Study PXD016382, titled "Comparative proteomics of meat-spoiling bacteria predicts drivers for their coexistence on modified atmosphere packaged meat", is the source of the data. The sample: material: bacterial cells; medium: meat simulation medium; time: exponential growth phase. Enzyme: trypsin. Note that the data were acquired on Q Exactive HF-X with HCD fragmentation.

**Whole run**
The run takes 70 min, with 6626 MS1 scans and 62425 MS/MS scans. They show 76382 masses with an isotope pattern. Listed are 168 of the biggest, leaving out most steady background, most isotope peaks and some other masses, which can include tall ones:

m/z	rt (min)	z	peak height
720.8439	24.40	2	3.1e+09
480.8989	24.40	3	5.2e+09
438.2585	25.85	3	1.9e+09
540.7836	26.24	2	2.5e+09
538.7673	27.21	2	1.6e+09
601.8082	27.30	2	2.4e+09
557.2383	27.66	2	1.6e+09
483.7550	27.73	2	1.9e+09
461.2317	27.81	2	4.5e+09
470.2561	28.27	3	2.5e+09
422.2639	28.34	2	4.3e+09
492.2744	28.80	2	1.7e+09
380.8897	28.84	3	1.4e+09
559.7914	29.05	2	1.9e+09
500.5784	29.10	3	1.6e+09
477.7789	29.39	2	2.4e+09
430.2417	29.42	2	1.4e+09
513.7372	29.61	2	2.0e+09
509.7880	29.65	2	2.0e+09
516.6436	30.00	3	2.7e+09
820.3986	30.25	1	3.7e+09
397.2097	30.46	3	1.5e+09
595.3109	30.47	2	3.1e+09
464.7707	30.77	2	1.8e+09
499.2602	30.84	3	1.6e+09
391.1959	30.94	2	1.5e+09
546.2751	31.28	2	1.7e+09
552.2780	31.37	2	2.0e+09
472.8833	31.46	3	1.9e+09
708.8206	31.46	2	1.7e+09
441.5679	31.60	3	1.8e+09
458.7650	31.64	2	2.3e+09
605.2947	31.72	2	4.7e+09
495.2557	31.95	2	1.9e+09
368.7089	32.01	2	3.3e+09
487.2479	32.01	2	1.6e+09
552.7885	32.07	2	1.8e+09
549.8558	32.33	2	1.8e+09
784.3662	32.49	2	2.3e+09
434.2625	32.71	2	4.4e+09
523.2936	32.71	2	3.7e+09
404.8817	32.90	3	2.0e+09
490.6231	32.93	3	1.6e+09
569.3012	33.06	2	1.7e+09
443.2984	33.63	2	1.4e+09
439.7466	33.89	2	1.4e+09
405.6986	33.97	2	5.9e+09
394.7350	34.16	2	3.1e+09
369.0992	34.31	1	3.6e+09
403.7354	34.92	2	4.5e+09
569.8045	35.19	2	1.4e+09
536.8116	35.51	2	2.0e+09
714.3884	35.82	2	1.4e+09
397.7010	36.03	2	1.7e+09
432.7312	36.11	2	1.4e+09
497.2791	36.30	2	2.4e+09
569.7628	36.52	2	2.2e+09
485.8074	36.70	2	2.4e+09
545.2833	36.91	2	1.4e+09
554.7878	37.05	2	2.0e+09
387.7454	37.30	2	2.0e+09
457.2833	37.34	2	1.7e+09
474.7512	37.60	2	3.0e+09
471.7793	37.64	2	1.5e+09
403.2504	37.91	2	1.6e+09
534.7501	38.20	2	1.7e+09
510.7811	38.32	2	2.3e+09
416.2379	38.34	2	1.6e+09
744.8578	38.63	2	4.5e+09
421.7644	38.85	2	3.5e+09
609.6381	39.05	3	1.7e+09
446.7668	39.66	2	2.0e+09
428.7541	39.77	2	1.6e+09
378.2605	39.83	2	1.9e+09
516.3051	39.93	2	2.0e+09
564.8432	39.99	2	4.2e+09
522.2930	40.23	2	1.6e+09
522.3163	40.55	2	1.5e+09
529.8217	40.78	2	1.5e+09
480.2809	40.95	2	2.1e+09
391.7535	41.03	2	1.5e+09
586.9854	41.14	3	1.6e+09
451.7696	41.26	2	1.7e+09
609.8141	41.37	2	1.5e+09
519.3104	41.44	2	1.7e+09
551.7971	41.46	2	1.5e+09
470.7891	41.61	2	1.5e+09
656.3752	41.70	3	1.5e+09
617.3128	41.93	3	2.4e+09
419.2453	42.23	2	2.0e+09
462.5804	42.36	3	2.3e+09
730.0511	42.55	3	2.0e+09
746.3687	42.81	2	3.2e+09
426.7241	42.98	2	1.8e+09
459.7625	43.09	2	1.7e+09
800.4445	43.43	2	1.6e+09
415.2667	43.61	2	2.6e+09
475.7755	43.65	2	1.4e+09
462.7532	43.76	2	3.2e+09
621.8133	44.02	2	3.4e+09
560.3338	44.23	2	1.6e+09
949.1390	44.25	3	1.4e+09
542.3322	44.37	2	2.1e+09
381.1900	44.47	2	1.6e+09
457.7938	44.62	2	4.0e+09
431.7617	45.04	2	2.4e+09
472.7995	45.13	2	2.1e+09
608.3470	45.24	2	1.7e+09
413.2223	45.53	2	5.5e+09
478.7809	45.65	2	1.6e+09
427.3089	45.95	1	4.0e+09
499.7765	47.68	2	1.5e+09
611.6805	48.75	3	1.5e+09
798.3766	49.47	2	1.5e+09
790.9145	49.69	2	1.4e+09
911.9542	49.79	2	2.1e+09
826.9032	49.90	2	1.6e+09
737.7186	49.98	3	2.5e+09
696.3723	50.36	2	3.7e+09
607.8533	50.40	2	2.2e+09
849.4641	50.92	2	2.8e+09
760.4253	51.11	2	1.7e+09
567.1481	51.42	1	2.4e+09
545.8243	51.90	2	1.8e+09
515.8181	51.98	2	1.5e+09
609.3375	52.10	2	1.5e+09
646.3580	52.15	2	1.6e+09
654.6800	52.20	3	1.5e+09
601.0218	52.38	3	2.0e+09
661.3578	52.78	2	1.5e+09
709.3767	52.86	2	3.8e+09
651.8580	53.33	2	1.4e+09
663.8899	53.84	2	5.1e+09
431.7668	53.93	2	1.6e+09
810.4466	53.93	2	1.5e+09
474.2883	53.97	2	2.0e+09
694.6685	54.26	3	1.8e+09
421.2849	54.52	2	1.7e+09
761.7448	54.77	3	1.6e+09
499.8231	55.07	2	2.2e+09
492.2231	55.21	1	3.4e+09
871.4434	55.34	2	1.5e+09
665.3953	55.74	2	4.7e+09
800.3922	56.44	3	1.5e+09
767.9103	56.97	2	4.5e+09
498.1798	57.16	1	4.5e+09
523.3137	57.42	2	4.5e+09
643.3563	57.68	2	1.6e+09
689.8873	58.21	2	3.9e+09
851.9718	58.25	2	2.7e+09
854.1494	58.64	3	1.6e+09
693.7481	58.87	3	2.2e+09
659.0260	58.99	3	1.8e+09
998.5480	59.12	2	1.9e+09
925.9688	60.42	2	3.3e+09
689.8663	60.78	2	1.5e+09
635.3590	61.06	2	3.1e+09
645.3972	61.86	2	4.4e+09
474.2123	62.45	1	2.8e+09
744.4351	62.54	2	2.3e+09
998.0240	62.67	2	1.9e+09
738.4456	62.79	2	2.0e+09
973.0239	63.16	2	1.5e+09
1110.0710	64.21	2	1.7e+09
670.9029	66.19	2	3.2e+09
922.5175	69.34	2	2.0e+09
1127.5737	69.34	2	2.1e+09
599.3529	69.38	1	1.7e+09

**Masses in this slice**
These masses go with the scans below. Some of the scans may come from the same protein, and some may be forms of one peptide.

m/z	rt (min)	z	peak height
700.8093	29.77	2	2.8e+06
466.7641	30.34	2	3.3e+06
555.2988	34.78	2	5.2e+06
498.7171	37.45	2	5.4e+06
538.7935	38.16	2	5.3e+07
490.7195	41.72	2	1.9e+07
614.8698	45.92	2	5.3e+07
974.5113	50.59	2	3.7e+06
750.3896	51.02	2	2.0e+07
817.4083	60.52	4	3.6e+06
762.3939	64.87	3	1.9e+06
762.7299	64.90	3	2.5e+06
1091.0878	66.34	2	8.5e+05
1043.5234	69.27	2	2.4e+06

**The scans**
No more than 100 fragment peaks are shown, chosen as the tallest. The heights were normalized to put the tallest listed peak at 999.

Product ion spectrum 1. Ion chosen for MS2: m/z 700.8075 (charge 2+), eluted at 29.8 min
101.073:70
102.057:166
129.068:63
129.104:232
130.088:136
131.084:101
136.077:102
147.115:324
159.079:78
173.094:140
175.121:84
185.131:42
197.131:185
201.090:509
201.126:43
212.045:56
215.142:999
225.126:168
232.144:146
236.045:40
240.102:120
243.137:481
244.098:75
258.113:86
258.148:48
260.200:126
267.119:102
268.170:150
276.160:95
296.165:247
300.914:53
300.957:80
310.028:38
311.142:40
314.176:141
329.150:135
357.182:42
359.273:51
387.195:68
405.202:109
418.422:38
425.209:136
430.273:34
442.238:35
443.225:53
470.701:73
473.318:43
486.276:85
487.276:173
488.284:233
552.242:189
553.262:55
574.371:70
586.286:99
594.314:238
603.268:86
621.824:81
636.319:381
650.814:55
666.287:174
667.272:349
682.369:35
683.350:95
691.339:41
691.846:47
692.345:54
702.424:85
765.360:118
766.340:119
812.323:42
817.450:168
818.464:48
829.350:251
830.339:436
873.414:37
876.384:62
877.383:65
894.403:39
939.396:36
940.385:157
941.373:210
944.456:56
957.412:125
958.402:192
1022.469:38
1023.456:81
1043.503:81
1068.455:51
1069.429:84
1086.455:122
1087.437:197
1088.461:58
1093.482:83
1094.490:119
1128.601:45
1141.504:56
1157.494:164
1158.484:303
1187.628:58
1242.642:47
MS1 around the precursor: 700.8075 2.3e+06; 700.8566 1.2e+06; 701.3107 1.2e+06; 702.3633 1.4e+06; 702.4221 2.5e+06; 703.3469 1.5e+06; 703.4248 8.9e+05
Possible peptides: no confident match

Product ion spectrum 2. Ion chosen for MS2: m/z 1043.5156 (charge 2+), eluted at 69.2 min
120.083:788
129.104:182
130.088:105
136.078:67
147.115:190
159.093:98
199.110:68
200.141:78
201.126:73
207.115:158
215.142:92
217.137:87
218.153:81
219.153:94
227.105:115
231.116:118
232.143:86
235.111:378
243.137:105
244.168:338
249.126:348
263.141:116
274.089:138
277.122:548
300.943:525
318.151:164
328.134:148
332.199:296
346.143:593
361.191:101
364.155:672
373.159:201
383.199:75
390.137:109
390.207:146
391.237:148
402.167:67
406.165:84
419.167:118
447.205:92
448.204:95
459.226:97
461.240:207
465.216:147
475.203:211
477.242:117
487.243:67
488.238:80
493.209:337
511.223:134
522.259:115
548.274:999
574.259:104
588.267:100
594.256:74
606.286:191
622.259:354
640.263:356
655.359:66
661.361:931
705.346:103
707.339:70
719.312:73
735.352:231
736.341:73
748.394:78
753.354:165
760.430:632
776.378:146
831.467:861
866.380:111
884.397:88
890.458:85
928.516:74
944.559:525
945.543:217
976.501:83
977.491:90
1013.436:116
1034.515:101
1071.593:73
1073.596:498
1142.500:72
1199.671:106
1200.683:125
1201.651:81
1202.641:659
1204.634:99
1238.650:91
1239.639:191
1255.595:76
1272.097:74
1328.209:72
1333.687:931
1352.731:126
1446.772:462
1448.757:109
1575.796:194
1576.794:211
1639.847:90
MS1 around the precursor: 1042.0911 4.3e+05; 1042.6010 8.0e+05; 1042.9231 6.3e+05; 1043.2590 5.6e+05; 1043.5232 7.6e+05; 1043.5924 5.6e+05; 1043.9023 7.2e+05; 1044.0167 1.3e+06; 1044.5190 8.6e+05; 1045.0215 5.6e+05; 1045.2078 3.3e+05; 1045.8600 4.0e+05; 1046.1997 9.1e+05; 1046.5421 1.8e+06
Possible peptides:
1. EFSFEIMEEIAVLSENAK - 90%
Marked peaks: 120.083 -> imm(F), 129.104 -> y1-H2O, 130.088 -> y1-NH3, 147.115 -> y1, 200.141 -> y2-H2O, 201.126 -> y2-NH3, 207.115 -> int FS-CO, 215.142 -> int EI-CO, 218.153 -> y2, 235.111 -> int FS, 243.137 -> int EI, 249.126 -> a2, 277.122 -> b2, 332.199 -> y3, 346.143 -> b3-H2O, 364.155 -> b3, 390.137 -> int MEE, 390.207 -> int FEI, 402.167 -> int SENA, 461.240 -> y4, 477.242 -> int SFEI, 493.209 -> b4-H2O, 511.223 -> b4, 548.274 -> y5, 622.259 -> b5-H2O, 640.263 -> b5, 661.361 -> y6, 753.354 -> b6, 760.430 -> y7, 831.467 -> y8, 866.380 -> b7-H2O, 884.397 -> b7, 944.559 -> y9, 1013.436 -> b8, 1034.515 -> parent-H2O^2+, 1073.596 -> y10, 1202.641 -> y11, 1333.687 -> y12, 1446.772 -> y13

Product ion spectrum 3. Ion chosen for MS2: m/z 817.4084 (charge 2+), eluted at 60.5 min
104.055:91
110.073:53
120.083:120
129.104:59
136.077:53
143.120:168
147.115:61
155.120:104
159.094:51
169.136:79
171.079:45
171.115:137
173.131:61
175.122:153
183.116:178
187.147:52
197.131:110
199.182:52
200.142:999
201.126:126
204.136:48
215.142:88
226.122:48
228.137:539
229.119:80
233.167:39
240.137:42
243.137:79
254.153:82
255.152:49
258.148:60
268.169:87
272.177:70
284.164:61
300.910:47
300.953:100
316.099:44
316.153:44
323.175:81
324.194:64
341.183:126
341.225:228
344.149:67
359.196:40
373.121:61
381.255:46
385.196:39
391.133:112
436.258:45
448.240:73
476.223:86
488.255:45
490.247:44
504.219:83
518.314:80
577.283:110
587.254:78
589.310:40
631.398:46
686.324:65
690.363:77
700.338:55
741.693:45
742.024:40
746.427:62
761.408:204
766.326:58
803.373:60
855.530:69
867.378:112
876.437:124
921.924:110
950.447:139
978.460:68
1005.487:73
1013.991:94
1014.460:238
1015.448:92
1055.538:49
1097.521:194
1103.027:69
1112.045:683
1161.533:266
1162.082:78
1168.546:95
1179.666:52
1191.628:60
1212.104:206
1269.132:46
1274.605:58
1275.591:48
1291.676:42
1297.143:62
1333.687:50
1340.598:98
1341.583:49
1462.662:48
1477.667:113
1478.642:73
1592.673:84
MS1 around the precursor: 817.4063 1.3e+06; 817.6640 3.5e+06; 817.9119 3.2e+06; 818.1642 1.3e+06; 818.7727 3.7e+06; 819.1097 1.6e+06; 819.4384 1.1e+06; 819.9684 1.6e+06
Possible peptides:
1. GLSTLFFTEM(+15.99)WER at M+1 - 85%
Marked peaks: 104.055 -> imm(M), 120.083 -> imm(F), 143.120 -> a2, 159.094 -> imm(W), 171.115 -> b2, 175.122 -> y1, 240.137 -> b3-H2O, 258.148 -> b3, 341.183 -> b4-H2O, 359.196 -> b4, 490.247 -> y3, 766.326 -> y5, 803.373 -> y6-CH4SO, 867.378 -> y6, 950.447 -> y7-CH4SO, 1097.521 -> y8-CH4SO, 1274.605 -> y9

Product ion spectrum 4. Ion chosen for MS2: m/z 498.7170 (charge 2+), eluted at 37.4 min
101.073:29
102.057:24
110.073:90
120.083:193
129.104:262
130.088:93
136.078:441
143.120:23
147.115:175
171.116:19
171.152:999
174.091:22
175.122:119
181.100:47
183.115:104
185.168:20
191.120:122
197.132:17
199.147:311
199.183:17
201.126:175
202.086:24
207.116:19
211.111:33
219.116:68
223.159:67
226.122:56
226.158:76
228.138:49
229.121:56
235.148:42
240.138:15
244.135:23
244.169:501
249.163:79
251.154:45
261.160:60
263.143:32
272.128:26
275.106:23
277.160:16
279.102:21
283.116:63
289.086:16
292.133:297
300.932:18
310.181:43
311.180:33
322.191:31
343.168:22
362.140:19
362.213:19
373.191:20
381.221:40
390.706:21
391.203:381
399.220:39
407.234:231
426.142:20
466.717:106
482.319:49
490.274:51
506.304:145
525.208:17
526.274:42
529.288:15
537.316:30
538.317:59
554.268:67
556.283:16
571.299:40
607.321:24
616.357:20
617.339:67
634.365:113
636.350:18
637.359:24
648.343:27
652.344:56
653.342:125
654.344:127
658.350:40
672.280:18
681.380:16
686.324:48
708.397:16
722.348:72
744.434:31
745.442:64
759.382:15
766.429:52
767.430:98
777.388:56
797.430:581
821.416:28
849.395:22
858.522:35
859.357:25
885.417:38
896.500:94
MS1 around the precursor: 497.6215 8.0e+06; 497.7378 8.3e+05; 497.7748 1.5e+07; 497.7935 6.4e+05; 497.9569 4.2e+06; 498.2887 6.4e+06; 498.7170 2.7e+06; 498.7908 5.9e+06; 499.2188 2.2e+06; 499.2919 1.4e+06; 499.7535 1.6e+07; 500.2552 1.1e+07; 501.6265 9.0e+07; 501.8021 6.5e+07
Possible peptides:
1. M(+15.99)YDYFNK - 99%
Marked peaks: 120.083 -> imm(F), 129.104 -> y1-H2O, 130.088 -> y1-NH3, 136.078 -> imm(Y), 147.115 -> y1, 244.135 -> y2-NH3, 261.160 -> y2, 283.116 -> a2, 362.140 -> b3-CH4SO, 391.203 -> y3-NH3, 426.142 -> b3, 466.717 -> parent-CH4SO^2+, 525.208 -> b4-CH4SO, 554.268 -> y4-NH3, 571.299 -> y4, 672.280 -> b5-CH4SO, 686.324 -> y5, 849.395 -> y6

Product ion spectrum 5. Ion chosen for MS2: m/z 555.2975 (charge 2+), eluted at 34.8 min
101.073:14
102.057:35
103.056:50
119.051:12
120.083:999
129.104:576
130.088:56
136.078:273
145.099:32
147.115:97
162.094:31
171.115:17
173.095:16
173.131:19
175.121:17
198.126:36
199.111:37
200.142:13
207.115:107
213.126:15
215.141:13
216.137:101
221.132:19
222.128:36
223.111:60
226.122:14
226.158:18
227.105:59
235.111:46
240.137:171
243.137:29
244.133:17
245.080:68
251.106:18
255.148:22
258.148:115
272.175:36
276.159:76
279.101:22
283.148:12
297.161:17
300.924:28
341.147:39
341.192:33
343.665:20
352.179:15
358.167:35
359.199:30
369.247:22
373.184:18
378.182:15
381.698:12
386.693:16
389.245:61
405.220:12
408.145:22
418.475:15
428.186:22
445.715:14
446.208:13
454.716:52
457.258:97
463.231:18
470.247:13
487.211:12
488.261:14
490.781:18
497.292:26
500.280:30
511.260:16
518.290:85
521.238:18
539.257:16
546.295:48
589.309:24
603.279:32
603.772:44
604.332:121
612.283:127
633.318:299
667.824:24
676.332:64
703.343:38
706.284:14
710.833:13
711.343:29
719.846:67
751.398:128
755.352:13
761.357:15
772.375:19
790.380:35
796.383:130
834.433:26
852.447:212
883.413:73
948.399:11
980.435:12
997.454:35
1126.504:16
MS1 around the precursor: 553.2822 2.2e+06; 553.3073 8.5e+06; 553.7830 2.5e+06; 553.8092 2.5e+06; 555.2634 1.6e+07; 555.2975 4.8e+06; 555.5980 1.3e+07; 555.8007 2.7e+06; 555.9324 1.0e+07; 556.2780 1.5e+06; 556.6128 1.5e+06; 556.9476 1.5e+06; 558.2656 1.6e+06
Possible peptides:
1. EKTFFGQPR - 99%
Marked peaks: 101.073 -> imm(Q), 102.057 -> a1, 120.083 -> imm(F), 175.121 -> y1, 240.137 -> b2-H2O, 255.148 -> y2-NH3, 258.148 -> b2, 272.175 -> y2, 359.199 -> b3, 457.258 -> y4, 488.261 -> b4-H2O, 546.295 -> parent-H2O^2+, 604.332 -> y5, 751.398 -> y6, 834.433 -> y7-H2O, 852.447 -> y7

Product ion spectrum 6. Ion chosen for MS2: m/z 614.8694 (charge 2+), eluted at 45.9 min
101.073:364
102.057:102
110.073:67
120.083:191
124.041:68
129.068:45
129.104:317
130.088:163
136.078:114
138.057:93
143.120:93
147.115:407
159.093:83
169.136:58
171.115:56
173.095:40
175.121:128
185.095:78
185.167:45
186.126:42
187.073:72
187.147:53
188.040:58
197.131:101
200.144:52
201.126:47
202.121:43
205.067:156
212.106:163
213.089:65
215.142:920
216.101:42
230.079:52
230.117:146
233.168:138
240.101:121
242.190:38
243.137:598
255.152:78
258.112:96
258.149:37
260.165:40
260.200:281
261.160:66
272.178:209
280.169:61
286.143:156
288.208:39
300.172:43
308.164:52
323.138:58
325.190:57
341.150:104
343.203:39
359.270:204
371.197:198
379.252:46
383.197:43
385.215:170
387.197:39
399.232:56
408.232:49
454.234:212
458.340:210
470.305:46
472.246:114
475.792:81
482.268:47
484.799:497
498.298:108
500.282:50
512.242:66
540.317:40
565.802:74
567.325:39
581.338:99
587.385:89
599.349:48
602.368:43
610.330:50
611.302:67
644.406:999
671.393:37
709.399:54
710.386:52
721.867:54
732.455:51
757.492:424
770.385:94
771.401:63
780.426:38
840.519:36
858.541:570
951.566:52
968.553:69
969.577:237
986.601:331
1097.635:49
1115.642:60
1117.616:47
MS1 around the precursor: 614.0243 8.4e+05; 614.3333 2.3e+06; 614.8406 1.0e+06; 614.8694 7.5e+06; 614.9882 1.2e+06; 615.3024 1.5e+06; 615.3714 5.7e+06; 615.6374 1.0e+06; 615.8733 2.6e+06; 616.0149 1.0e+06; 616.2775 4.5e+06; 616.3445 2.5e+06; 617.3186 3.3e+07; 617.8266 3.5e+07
Possible peptides:
1. LEQTIGEVVIK - 99%
Marked peaks: 101.073 -> imm(Q), 102.057 -> imm(E), 129.104 -> y1-H2O, 130.088 -> y1-NH3, 143.120 -> int IG-CO, 147.115 -> y1, 171.115 -> int IG, 187.073 -> int GE, 202.121 -> int QT-CO, 212.106 -> int QT-H2O, 215.142 -> a2, 230.117 -> int QT, 240.101 -> int EQ-H2O, 242.190 -> y2-H2O, 243.137 -> b2, 258.112 -> int EQ, 260.200 -> y2, 286.143 -> int GEV, 343.203 -> a3, 359.270 -> y3, 371.197 -> b3, 379.252 -> y7^2+, 385.215 -> int GEVV, 399.232 -> int IGEV, 454.234 -> b4-H2O, 458.340 -> y4, 472.246 -> b4, 484.799 -> y9-H2O^2+, 567.325 -> b5-H2O, 587.385 -> y5, 644.406 -> y6, 757.492 -> y7, 771.401 -> b7, 858.541 -> y8, 969.577 -> y9-NH3, 986.601 -> y9, 1097.635 -> y10-H2O, 1115.642 -> y10

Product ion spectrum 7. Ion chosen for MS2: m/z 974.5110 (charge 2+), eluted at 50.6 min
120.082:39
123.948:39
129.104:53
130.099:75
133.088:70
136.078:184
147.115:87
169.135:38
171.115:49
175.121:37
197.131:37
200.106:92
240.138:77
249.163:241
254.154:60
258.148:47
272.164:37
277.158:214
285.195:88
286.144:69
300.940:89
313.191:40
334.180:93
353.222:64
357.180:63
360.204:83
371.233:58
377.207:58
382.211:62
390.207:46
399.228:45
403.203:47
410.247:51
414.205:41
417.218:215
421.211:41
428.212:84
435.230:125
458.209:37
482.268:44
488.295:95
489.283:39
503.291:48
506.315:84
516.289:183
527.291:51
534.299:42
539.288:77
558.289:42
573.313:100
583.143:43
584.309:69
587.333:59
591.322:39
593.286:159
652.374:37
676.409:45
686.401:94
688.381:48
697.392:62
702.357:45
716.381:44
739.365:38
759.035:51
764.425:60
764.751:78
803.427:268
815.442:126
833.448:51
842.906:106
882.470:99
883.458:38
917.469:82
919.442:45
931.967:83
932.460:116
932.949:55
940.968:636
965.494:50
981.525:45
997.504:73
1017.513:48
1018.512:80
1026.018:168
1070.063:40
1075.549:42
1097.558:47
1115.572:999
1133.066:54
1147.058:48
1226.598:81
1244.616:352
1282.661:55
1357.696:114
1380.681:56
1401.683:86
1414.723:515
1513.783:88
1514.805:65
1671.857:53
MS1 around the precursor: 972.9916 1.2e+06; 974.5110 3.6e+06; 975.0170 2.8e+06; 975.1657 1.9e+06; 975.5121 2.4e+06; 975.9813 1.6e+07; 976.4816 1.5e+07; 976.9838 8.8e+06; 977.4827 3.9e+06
Possible peptides:
1. YLGTVGLEPTNPISETEK - 99%
Marked peaks: 129.104 -> y1-H2O, 136.078 -> imm(Y), 147.115 -> y1, 171.115 -> int LG, 249.163 -> a2, 254.154 -> int LGT-H2O, 258.148 -> y2-H2O, 272.164 -> int LGT, 277.158 -> b2, 334.180 -> b3, 371.233 -> int LGTV, 377.207 -> y3, 399.228 -> int VGLE, 417.218 -> b4-H2O, 435.230 -> b4, 516.289 -> b5-H2O, 534.299 -> b5, 558.289 -> y10^2+, 573.313 -> b6-H2O, 591.322 -> b6, 593.286 -> y5, 686.401 -> b7-H2O, 803.427 -> y7, 815.442 -> b8-H2O, 833.448 -> b8, 917.469 -> y8, 1018.512 -> y9, 1097.558 -> y10-H2O, 1115.572 -> y10, 1226.598 -> y11-H2O, 1244.616 -> y11, 1357.696 -> y12, 1414.723 -> y13, 1513.783 -> y14, 1671.857 -> y16

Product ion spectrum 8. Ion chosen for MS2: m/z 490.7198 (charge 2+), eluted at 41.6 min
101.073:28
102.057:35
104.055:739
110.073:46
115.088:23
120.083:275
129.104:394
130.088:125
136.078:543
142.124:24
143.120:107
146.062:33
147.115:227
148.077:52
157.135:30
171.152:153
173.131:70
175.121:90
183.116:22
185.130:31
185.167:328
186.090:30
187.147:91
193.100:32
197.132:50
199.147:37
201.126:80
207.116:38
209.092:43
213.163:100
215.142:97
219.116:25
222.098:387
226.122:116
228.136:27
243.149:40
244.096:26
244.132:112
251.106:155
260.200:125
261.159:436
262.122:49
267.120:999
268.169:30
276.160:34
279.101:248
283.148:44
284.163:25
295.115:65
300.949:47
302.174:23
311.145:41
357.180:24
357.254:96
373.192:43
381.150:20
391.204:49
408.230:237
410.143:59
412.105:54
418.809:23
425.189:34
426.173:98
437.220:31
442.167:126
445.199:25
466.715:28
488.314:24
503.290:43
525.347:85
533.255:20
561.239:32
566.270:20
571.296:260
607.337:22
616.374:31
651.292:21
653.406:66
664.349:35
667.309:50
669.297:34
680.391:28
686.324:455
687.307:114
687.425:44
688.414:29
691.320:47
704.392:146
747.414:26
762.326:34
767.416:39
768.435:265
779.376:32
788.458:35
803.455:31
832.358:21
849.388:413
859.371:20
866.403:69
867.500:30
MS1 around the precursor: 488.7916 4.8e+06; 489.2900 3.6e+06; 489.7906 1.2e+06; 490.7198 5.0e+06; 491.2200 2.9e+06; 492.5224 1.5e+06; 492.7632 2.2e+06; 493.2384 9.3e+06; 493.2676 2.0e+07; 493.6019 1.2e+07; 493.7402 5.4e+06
Compared with scan 4, this peptide measures about 15.99 Da lighter. The peaks in common include that scan's y1, y2, y4, y5 and y6. Moved by the same mass: scan 4's b3 to 410.143.
Possible peptides:
1. MYDYFNK - 99%
Marked peaks: 104.055 -> imm(M), 120.083 -> imm(F), 129.104 -> y1-H2O, 130.088 -> y1-NH3, 136.078 -> imm(Y), 147.115 -> y1, 243.149 -> y2-H2O, 244.132 -> y2-NH3, 251.106 -> int YD-CO, 261.159 -> y2, 262.122 -> int FN, 267.120 -> a2, 279.101 -> int YD, 283.148 -> int YF-CO, 295.115 -> b2, 311.145 -> int YF, 391.204 -> y3-NH3, 408.230 -> y3, 410.143 -> b3, 425.189 -> int YFN, 426.173 -> int DYF, 442.167 -> int YDY, 571.296 -> y4, 669.297 -> y5-NH3, 686.324 -> y5, 832.358 -> y6-NH3, 849.388 -> y6

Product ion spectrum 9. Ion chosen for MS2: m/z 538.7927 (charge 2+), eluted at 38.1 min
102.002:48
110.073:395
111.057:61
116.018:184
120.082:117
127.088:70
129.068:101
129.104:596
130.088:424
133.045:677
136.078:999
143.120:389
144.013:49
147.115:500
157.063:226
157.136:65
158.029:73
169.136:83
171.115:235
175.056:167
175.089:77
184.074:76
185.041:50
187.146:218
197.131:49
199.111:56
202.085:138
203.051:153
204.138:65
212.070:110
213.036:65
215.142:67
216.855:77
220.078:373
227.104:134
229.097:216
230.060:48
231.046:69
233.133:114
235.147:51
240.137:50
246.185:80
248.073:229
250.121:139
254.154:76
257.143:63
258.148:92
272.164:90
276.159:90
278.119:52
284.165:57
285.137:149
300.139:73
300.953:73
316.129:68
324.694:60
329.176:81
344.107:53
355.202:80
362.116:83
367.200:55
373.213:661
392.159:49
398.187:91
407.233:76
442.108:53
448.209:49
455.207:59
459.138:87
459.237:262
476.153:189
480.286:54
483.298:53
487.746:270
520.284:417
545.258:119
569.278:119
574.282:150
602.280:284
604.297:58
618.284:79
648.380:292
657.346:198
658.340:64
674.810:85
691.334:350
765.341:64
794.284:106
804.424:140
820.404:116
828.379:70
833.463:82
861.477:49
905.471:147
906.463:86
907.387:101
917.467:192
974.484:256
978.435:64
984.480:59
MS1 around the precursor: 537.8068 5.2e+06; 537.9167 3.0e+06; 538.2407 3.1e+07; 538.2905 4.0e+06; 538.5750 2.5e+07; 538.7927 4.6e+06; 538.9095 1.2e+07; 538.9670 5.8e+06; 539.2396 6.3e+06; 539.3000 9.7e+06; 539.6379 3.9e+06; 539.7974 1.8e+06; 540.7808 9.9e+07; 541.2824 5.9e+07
Possible peptides:
1. GLTLSNDEVK at M+1 - 99%
Marked peaks: 129.104 -> y1-H2O, 130.088 -> y1-NH3, 143.120 -> a2, 147.115 -> y1, 171.115 -> b2, 246.185 -> y2, 254.154 -> b3-H2O, 272.164 -> b3, 604.297 -> y5, 691.334 -> y6, 804.424 -> y7, 905.471 -> y8

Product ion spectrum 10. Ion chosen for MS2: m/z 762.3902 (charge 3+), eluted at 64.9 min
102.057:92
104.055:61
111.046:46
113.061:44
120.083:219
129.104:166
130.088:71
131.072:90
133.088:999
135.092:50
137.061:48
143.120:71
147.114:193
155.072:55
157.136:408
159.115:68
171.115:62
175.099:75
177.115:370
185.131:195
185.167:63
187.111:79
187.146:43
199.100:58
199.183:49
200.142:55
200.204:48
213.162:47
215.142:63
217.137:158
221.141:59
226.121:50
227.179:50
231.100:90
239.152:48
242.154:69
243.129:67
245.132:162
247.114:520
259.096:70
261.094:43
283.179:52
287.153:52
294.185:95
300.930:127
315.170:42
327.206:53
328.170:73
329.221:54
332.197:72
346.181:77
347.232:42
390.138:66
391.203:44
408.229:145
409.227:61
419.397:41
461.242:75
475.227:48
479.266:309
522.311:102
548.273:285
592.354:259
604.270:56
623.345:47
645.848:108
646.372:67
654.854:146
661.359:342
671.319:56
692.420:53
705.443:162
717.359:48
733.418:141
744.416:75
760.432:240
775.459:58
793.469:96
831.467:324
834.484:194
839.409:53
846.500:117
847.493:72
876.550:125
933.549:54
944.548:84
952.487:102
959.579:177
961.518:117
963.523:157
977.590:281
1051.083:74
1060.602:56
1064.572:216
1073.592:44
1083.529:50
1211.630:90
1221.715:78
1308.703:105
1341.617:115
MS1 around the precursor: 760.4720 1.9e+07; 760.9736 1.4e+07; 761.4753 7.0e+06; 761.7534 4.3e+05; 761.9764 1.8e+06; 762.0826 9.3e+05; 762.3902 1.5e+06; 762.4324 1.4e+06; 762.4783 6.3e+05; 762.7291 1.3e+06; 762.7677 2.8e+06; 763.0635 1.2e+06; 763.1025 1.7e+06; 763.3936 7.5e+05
Against scan 2, this peptide measures about 199.13 Da heavier. Recurring here: scan 2's y3, y4, y5, y6, y7, y8, y9 and y10. Shifted by that mass: that scan's b5 to 839.409 (b7 here), b6 to 952.487 (b8 here), b7 to 1083.529 (b9 here).
Possible peptides:
1. AKEFSFEIMEEIAVLSENAK - 90%
Marked peaks: 102.057 -> imm(E), 104.055 -> imm(M), 120.083 -> imm(F), 129.104 -> y1-H2O, 130.088 -> y1-NH3, 147.114 -> y1, 200.142 -> b2, 315.170 -> y3-NH3, 332.197 -> y3, 390.138 -> int MEE, 461.242 -> y4, 548.273 -> y5, 661.359 -> y6, 671.319 -> b11^2+, 760.432 -> y7, 831.467 -> y8, 839.409 -> b7, 944.548 -> y9, 952.487 -> b8, 1073.592 -> y10, 1083.529 -> b9, 1341.617 -> b11
Probably co-isolated: AIGITHIGLTPFTEELIANFK [z=3] - 185.131 -> b2, 242.154 -> b3, 294.185 -> y2, 408.229 -> y3, 479.266 -> y4, 592.354 -> y5, 834.484 -> y7, 963.523 -> y8, 977.590 -> b10, 1064.572 -> y9, 1221.715 -> b12, 1308.703 -> y11

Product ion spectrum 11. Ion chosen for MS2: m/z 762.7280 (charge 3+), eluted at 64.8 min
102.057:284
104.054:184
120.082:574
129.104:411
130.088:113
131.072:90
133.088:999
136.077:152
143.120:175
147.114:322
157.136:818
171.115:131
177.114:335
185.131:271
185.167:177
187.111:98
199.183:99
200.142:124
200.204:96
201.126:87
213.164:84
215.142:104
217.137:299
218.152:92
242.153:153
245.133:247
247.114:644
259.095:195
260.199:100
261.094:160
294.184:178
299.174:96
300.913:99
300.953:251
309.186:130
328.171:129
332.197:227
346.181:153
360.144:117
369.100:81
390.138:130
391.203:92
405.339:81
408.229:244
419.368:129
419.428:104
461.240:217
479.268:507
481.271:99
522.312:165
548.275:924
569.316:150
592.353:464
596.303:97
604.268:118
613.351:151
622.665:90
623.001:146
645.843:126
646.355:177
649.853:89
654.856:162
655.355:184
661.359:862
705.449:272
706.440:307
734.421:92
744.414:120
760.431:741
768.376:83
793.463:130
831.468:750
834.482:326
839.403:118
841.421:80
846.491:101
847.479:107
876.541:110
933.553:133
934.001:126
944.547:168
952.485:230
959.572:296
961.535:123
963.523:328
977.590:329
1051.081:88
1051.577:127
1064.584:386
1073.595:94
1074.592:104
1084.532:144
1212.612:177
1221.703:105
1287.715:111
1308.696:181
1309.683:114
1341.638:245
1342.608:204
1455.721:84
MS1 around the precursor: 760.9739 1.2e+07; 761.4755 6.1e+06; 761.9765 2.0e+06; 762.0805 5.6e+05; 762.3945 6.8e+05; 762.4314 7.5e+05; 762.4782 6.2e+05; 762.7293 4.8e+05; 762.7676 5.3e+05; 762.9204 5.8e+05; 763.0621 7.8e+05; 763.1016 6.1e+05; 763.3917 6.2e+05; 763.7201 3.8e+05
Possible peptides:
1. AKEFSFEIMEEIAVLSENAK at M+1 - 99%
Marked peaks: 102.057 -> imm(E), 104.054 -> imm(M), 120.082 -> imm(F), 129.104 -> y1-H2O, 130.088 -> y1-NH3, 147.114 -> y1, 200.142 -> b2, 201.126 -> y2-NH3, 218.152 -> y2, 332.197 -> y3, 390.138 -> int MEE, 461.240 -> y4, 548.275 -> y5, 661.359 -> y6, 760.431 -> y7, 831.468 -> y8, 839.403 -> b7, 944.547 -> y9, 952.485 -> b8, 1073.595 -> y10, 1074.592 -> y10 iso1

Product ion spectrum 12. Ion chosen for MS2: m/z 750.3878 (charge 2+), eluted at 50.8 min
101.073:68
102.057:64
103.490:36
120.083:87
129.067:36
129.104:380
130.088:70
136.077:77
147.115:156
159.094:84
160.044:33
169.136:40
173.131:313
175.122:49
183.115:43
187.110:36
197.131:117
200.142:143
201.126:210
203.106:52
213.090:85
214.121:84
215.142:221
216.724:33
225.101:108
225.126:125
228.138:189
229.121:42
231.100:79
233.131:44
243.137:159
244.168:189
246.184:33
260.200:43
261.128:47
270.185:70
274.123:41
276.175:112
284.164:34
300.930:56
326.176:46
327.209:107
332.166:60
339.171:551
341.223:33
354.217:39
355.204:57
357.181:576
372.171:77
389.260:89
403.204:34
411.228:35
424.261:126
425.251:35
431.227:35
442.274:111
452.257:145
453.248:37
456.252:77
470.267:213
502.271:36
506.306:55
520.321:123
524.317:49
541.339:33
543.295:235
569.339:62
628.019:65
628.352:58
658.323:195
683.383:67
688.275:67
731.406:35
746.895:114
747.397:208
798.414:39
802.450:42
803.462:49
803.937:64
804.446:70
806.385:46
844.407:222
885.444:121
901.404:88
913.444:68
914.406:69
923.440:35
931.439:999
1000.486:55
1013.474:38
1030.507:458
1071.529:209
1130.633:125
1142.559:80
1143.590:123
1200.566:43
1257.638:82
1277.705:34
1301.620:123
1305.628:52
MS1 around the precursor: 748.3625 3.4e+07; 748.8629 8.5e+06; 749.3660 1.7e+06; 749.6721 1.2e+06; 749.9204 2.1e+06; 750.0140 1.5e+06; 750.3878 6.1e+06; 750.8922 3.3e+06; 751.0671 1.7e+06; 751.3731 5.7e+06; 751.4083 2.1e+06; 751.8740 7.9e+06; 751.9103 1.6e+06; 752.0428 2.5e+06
Possible peptides:
1. ELNLVSWN(+0.98)GNQPK - 99%
Marked peaks: 101.073 -> imm(Q), 102.057 -> a1, 129.104 -> y1-H2O, 130.088 -> y1-NH3, 147.115 -> y1, 159.094 -> imm(W), 187.110 -> int VS, 200.142 -> int LN-CO, 215.142 -> a2, 225.126 -> b2-H2O, 228.138 -> int LN, 243.137 -> b2, 244.168 -> y2, 274.123 -> int SW, 327.209 -> int NLV, 339.171 -> b3-H2O, 341.223 -> int LNL, 354.217 -> y3-H2O, 355.204 -> y3-NH3, 357.181 -> b3, 442.274 -> a4, 452.257 -> b4-H2O, 470.267 -> b4, 541.339 -> a5, 543.295 -> y5, 569.339 -> b5, 658.323 -> y6, 844.407 -> y7, 914.406 -> y8-NH3, 931.439 -> y8, 1013.474 -> y9-NH3, 1030.507 -> y9, 1143.590 -> y10, 1257.638 -> y11

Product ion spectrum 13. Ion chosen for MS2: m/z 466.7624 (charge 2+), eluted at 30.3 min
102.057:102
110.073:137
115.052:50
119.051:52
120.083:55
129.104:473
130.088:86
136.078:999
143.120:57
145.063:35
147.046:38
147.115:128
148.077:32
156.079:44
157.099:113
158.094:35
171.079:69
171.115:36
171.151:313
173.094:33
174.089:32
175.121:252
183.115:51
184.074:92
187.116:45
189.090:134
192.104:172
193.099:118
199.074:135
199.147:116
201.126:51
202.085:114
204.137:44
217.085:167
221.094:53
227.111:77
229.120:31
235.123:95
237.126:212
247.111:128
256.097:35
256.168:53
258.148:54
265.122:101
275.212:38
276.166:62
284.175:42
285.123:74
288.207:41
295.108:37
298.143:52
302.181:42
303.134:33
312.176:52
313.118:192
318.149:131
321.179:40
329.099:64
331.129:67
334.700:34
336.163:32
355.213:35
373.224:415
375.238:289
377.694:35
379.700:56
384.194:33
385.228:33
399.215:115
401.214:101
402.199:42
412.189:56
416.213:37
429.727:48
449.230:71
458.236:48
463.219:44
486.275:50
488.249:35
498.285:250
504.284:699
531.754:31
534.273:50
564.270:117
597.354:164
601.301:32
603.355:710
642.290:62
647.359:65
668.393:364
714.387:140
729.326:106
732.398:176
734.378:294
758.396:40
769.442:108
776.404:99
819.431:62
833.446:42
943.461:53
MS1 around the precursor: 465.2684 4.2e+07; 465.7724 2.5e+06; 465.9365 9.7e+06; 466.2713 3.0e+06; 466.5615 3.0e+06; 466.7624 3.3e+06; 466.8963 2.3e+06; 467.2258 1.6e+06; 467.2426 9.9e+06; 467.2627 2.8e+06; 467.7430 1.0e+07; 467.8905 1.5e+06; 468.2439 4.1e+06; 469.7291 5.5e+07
Possible peptides:
1. LSDLDTIR - 65%
Marked peaks: 158.094 -> y1-NH3, 175.121 -> y1, 183.115 -> b2-H2O, 201.126 -> b2, 288.207 -> y2, 298.143 -> b3-H2O, 401.214 -> y7-H2O^2+, 486.275 -> y4-H2O, 504.284 -> y4, 714.387 -> y6-H2O, 732.398 -> y6, 758.396 -> b7, 819.431 -> y7

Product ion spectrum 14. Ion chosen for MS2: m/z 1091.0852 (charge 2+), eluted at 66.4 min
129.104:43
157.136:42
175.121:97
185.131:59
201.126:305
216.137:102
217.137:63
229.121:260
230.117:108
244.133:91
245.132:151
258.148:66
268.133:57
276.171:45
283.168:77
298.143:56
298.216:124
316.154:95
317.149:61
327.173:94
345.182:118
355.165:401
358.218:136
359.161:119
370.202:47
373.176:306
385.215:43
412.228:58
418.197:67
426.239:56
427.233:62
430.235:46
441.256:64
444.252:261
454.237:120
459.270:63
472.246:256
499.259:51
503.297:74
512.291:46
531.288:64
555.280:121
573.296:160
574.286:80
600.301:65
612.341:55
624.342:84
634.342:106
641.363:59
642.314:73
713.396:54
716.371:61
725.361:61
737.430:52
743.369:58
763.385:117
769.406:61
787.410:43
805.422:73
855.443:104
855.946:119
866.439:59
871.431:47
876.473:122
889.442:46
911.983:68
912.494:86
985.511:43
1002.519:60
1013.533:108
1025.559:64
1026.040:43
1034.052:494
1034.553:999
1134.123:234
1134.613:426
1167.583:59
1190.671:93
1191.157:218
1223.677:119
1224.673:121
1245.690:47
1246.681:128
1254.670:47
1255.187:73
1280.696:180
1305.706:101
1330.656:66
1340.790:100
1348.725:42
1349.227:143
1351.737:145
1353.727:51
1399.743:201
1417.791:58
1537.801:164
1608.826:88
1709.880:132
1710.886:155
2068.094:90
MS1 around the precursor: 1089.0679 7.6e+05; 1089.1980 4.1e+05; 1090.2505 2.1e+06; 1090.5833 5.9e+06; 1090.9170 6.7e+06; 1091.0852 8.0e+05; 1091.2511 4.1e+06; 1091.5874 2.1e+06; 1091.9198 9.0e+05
Possible peptides:
1. AILIYYIYDSVANGGLGYSK at M+1 - 85%
Marked peaks: 129.104 -> y1-H2O, 157.136 -> a2, 185.131 -> b2, 216.137 -> y2-H2O, 298.216 -> b3, 454.237 -> y4, 624.342 -> y6, 737.430 -> b6, 866.439 -> y9, 1034.553 -> y11-H2O, 1167.583 -> y12, 1330.656 -> y13, 1709.880 -> b16-NH3, 1710.886 -> b16-NH3 iso1

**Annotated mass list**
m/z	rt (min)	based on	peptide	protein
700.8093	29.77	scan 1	unknown	-
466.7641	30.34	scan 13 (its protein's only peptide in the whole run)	LSDLDTIR (uncertain)	Alpha/beta hydrolase (A0AB35FZQ0), if the peptide is right (rests on one peptide)
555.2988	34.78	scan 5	EKTFFGQPR	Di-/tripeptide transporter (A0AAW9JMX9)
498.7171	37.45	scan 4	M(+15.99)YDYFNK	argR
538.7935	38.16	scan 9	GLTLSNDEVK at M+1	PC4/YdbC family ssDNA-binding protein (A0AAW9K856)
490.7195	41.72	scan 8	MYDYFNK	argR
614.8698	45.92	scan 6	LEQTIGEVVIK	argR
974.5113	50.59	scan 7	YLGTVGLEPTNPISETEK	Di-/tripeptide transporter (A0AAW9JMX9)
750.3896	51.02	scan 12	ELNLVSWN(+0.98)GNQPK	PC4/YdbC family ssDNA-binding protein (A0AAW9K856)
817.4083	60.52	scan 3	GLSTLFFTEM(+15.99)WER at M+1	Di-/tripeptide transporter (A0AAW9JMX9)
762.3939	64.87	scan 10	AKEFSFEIMEEIAVLSENAK	PC4/YdbC family ssDNA-binding protein (A0AAW9K856)
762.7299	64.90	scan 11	AKEFSFEIMEEIAVLSENAK at M+1	PC4/YdbC family ssDNA-binding protein (A0AAW9K856)
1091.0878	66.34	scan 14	AILIYYIYDSVANGGLGYSK at M+1	Di-/tripeptide transporter (A0AAW9JMX9)
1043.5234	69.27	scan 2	EFSFEIMEEIAVLSENAK	PC4/YdbC family ssDNA-binding protein (A0AAW9K856)

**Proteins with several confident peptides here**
- Scans 2, 9, 10, 11 and 12: 4 peptides of PC4/YdbC family ssDNA-binding protein (RAK27_17125, A0AAW9K856). These scans cover residues 2-21, 26-38 and 54-63 of its 74 residues.
- Scans 3, 5, 7 and 14: 4 peptides of Di-/tripeptide transporter (RAK27_04715, A0AAW9JMX9). These scans cover residues 10-31, 39-58 and 205-222 of its 492 residues.
- Scans 4, 6 and 8: 2 peptides of Arginine repressor (argR, A0AAW9K2H4). These scans cover residues 76-86 and 141-147 of its 151 residues.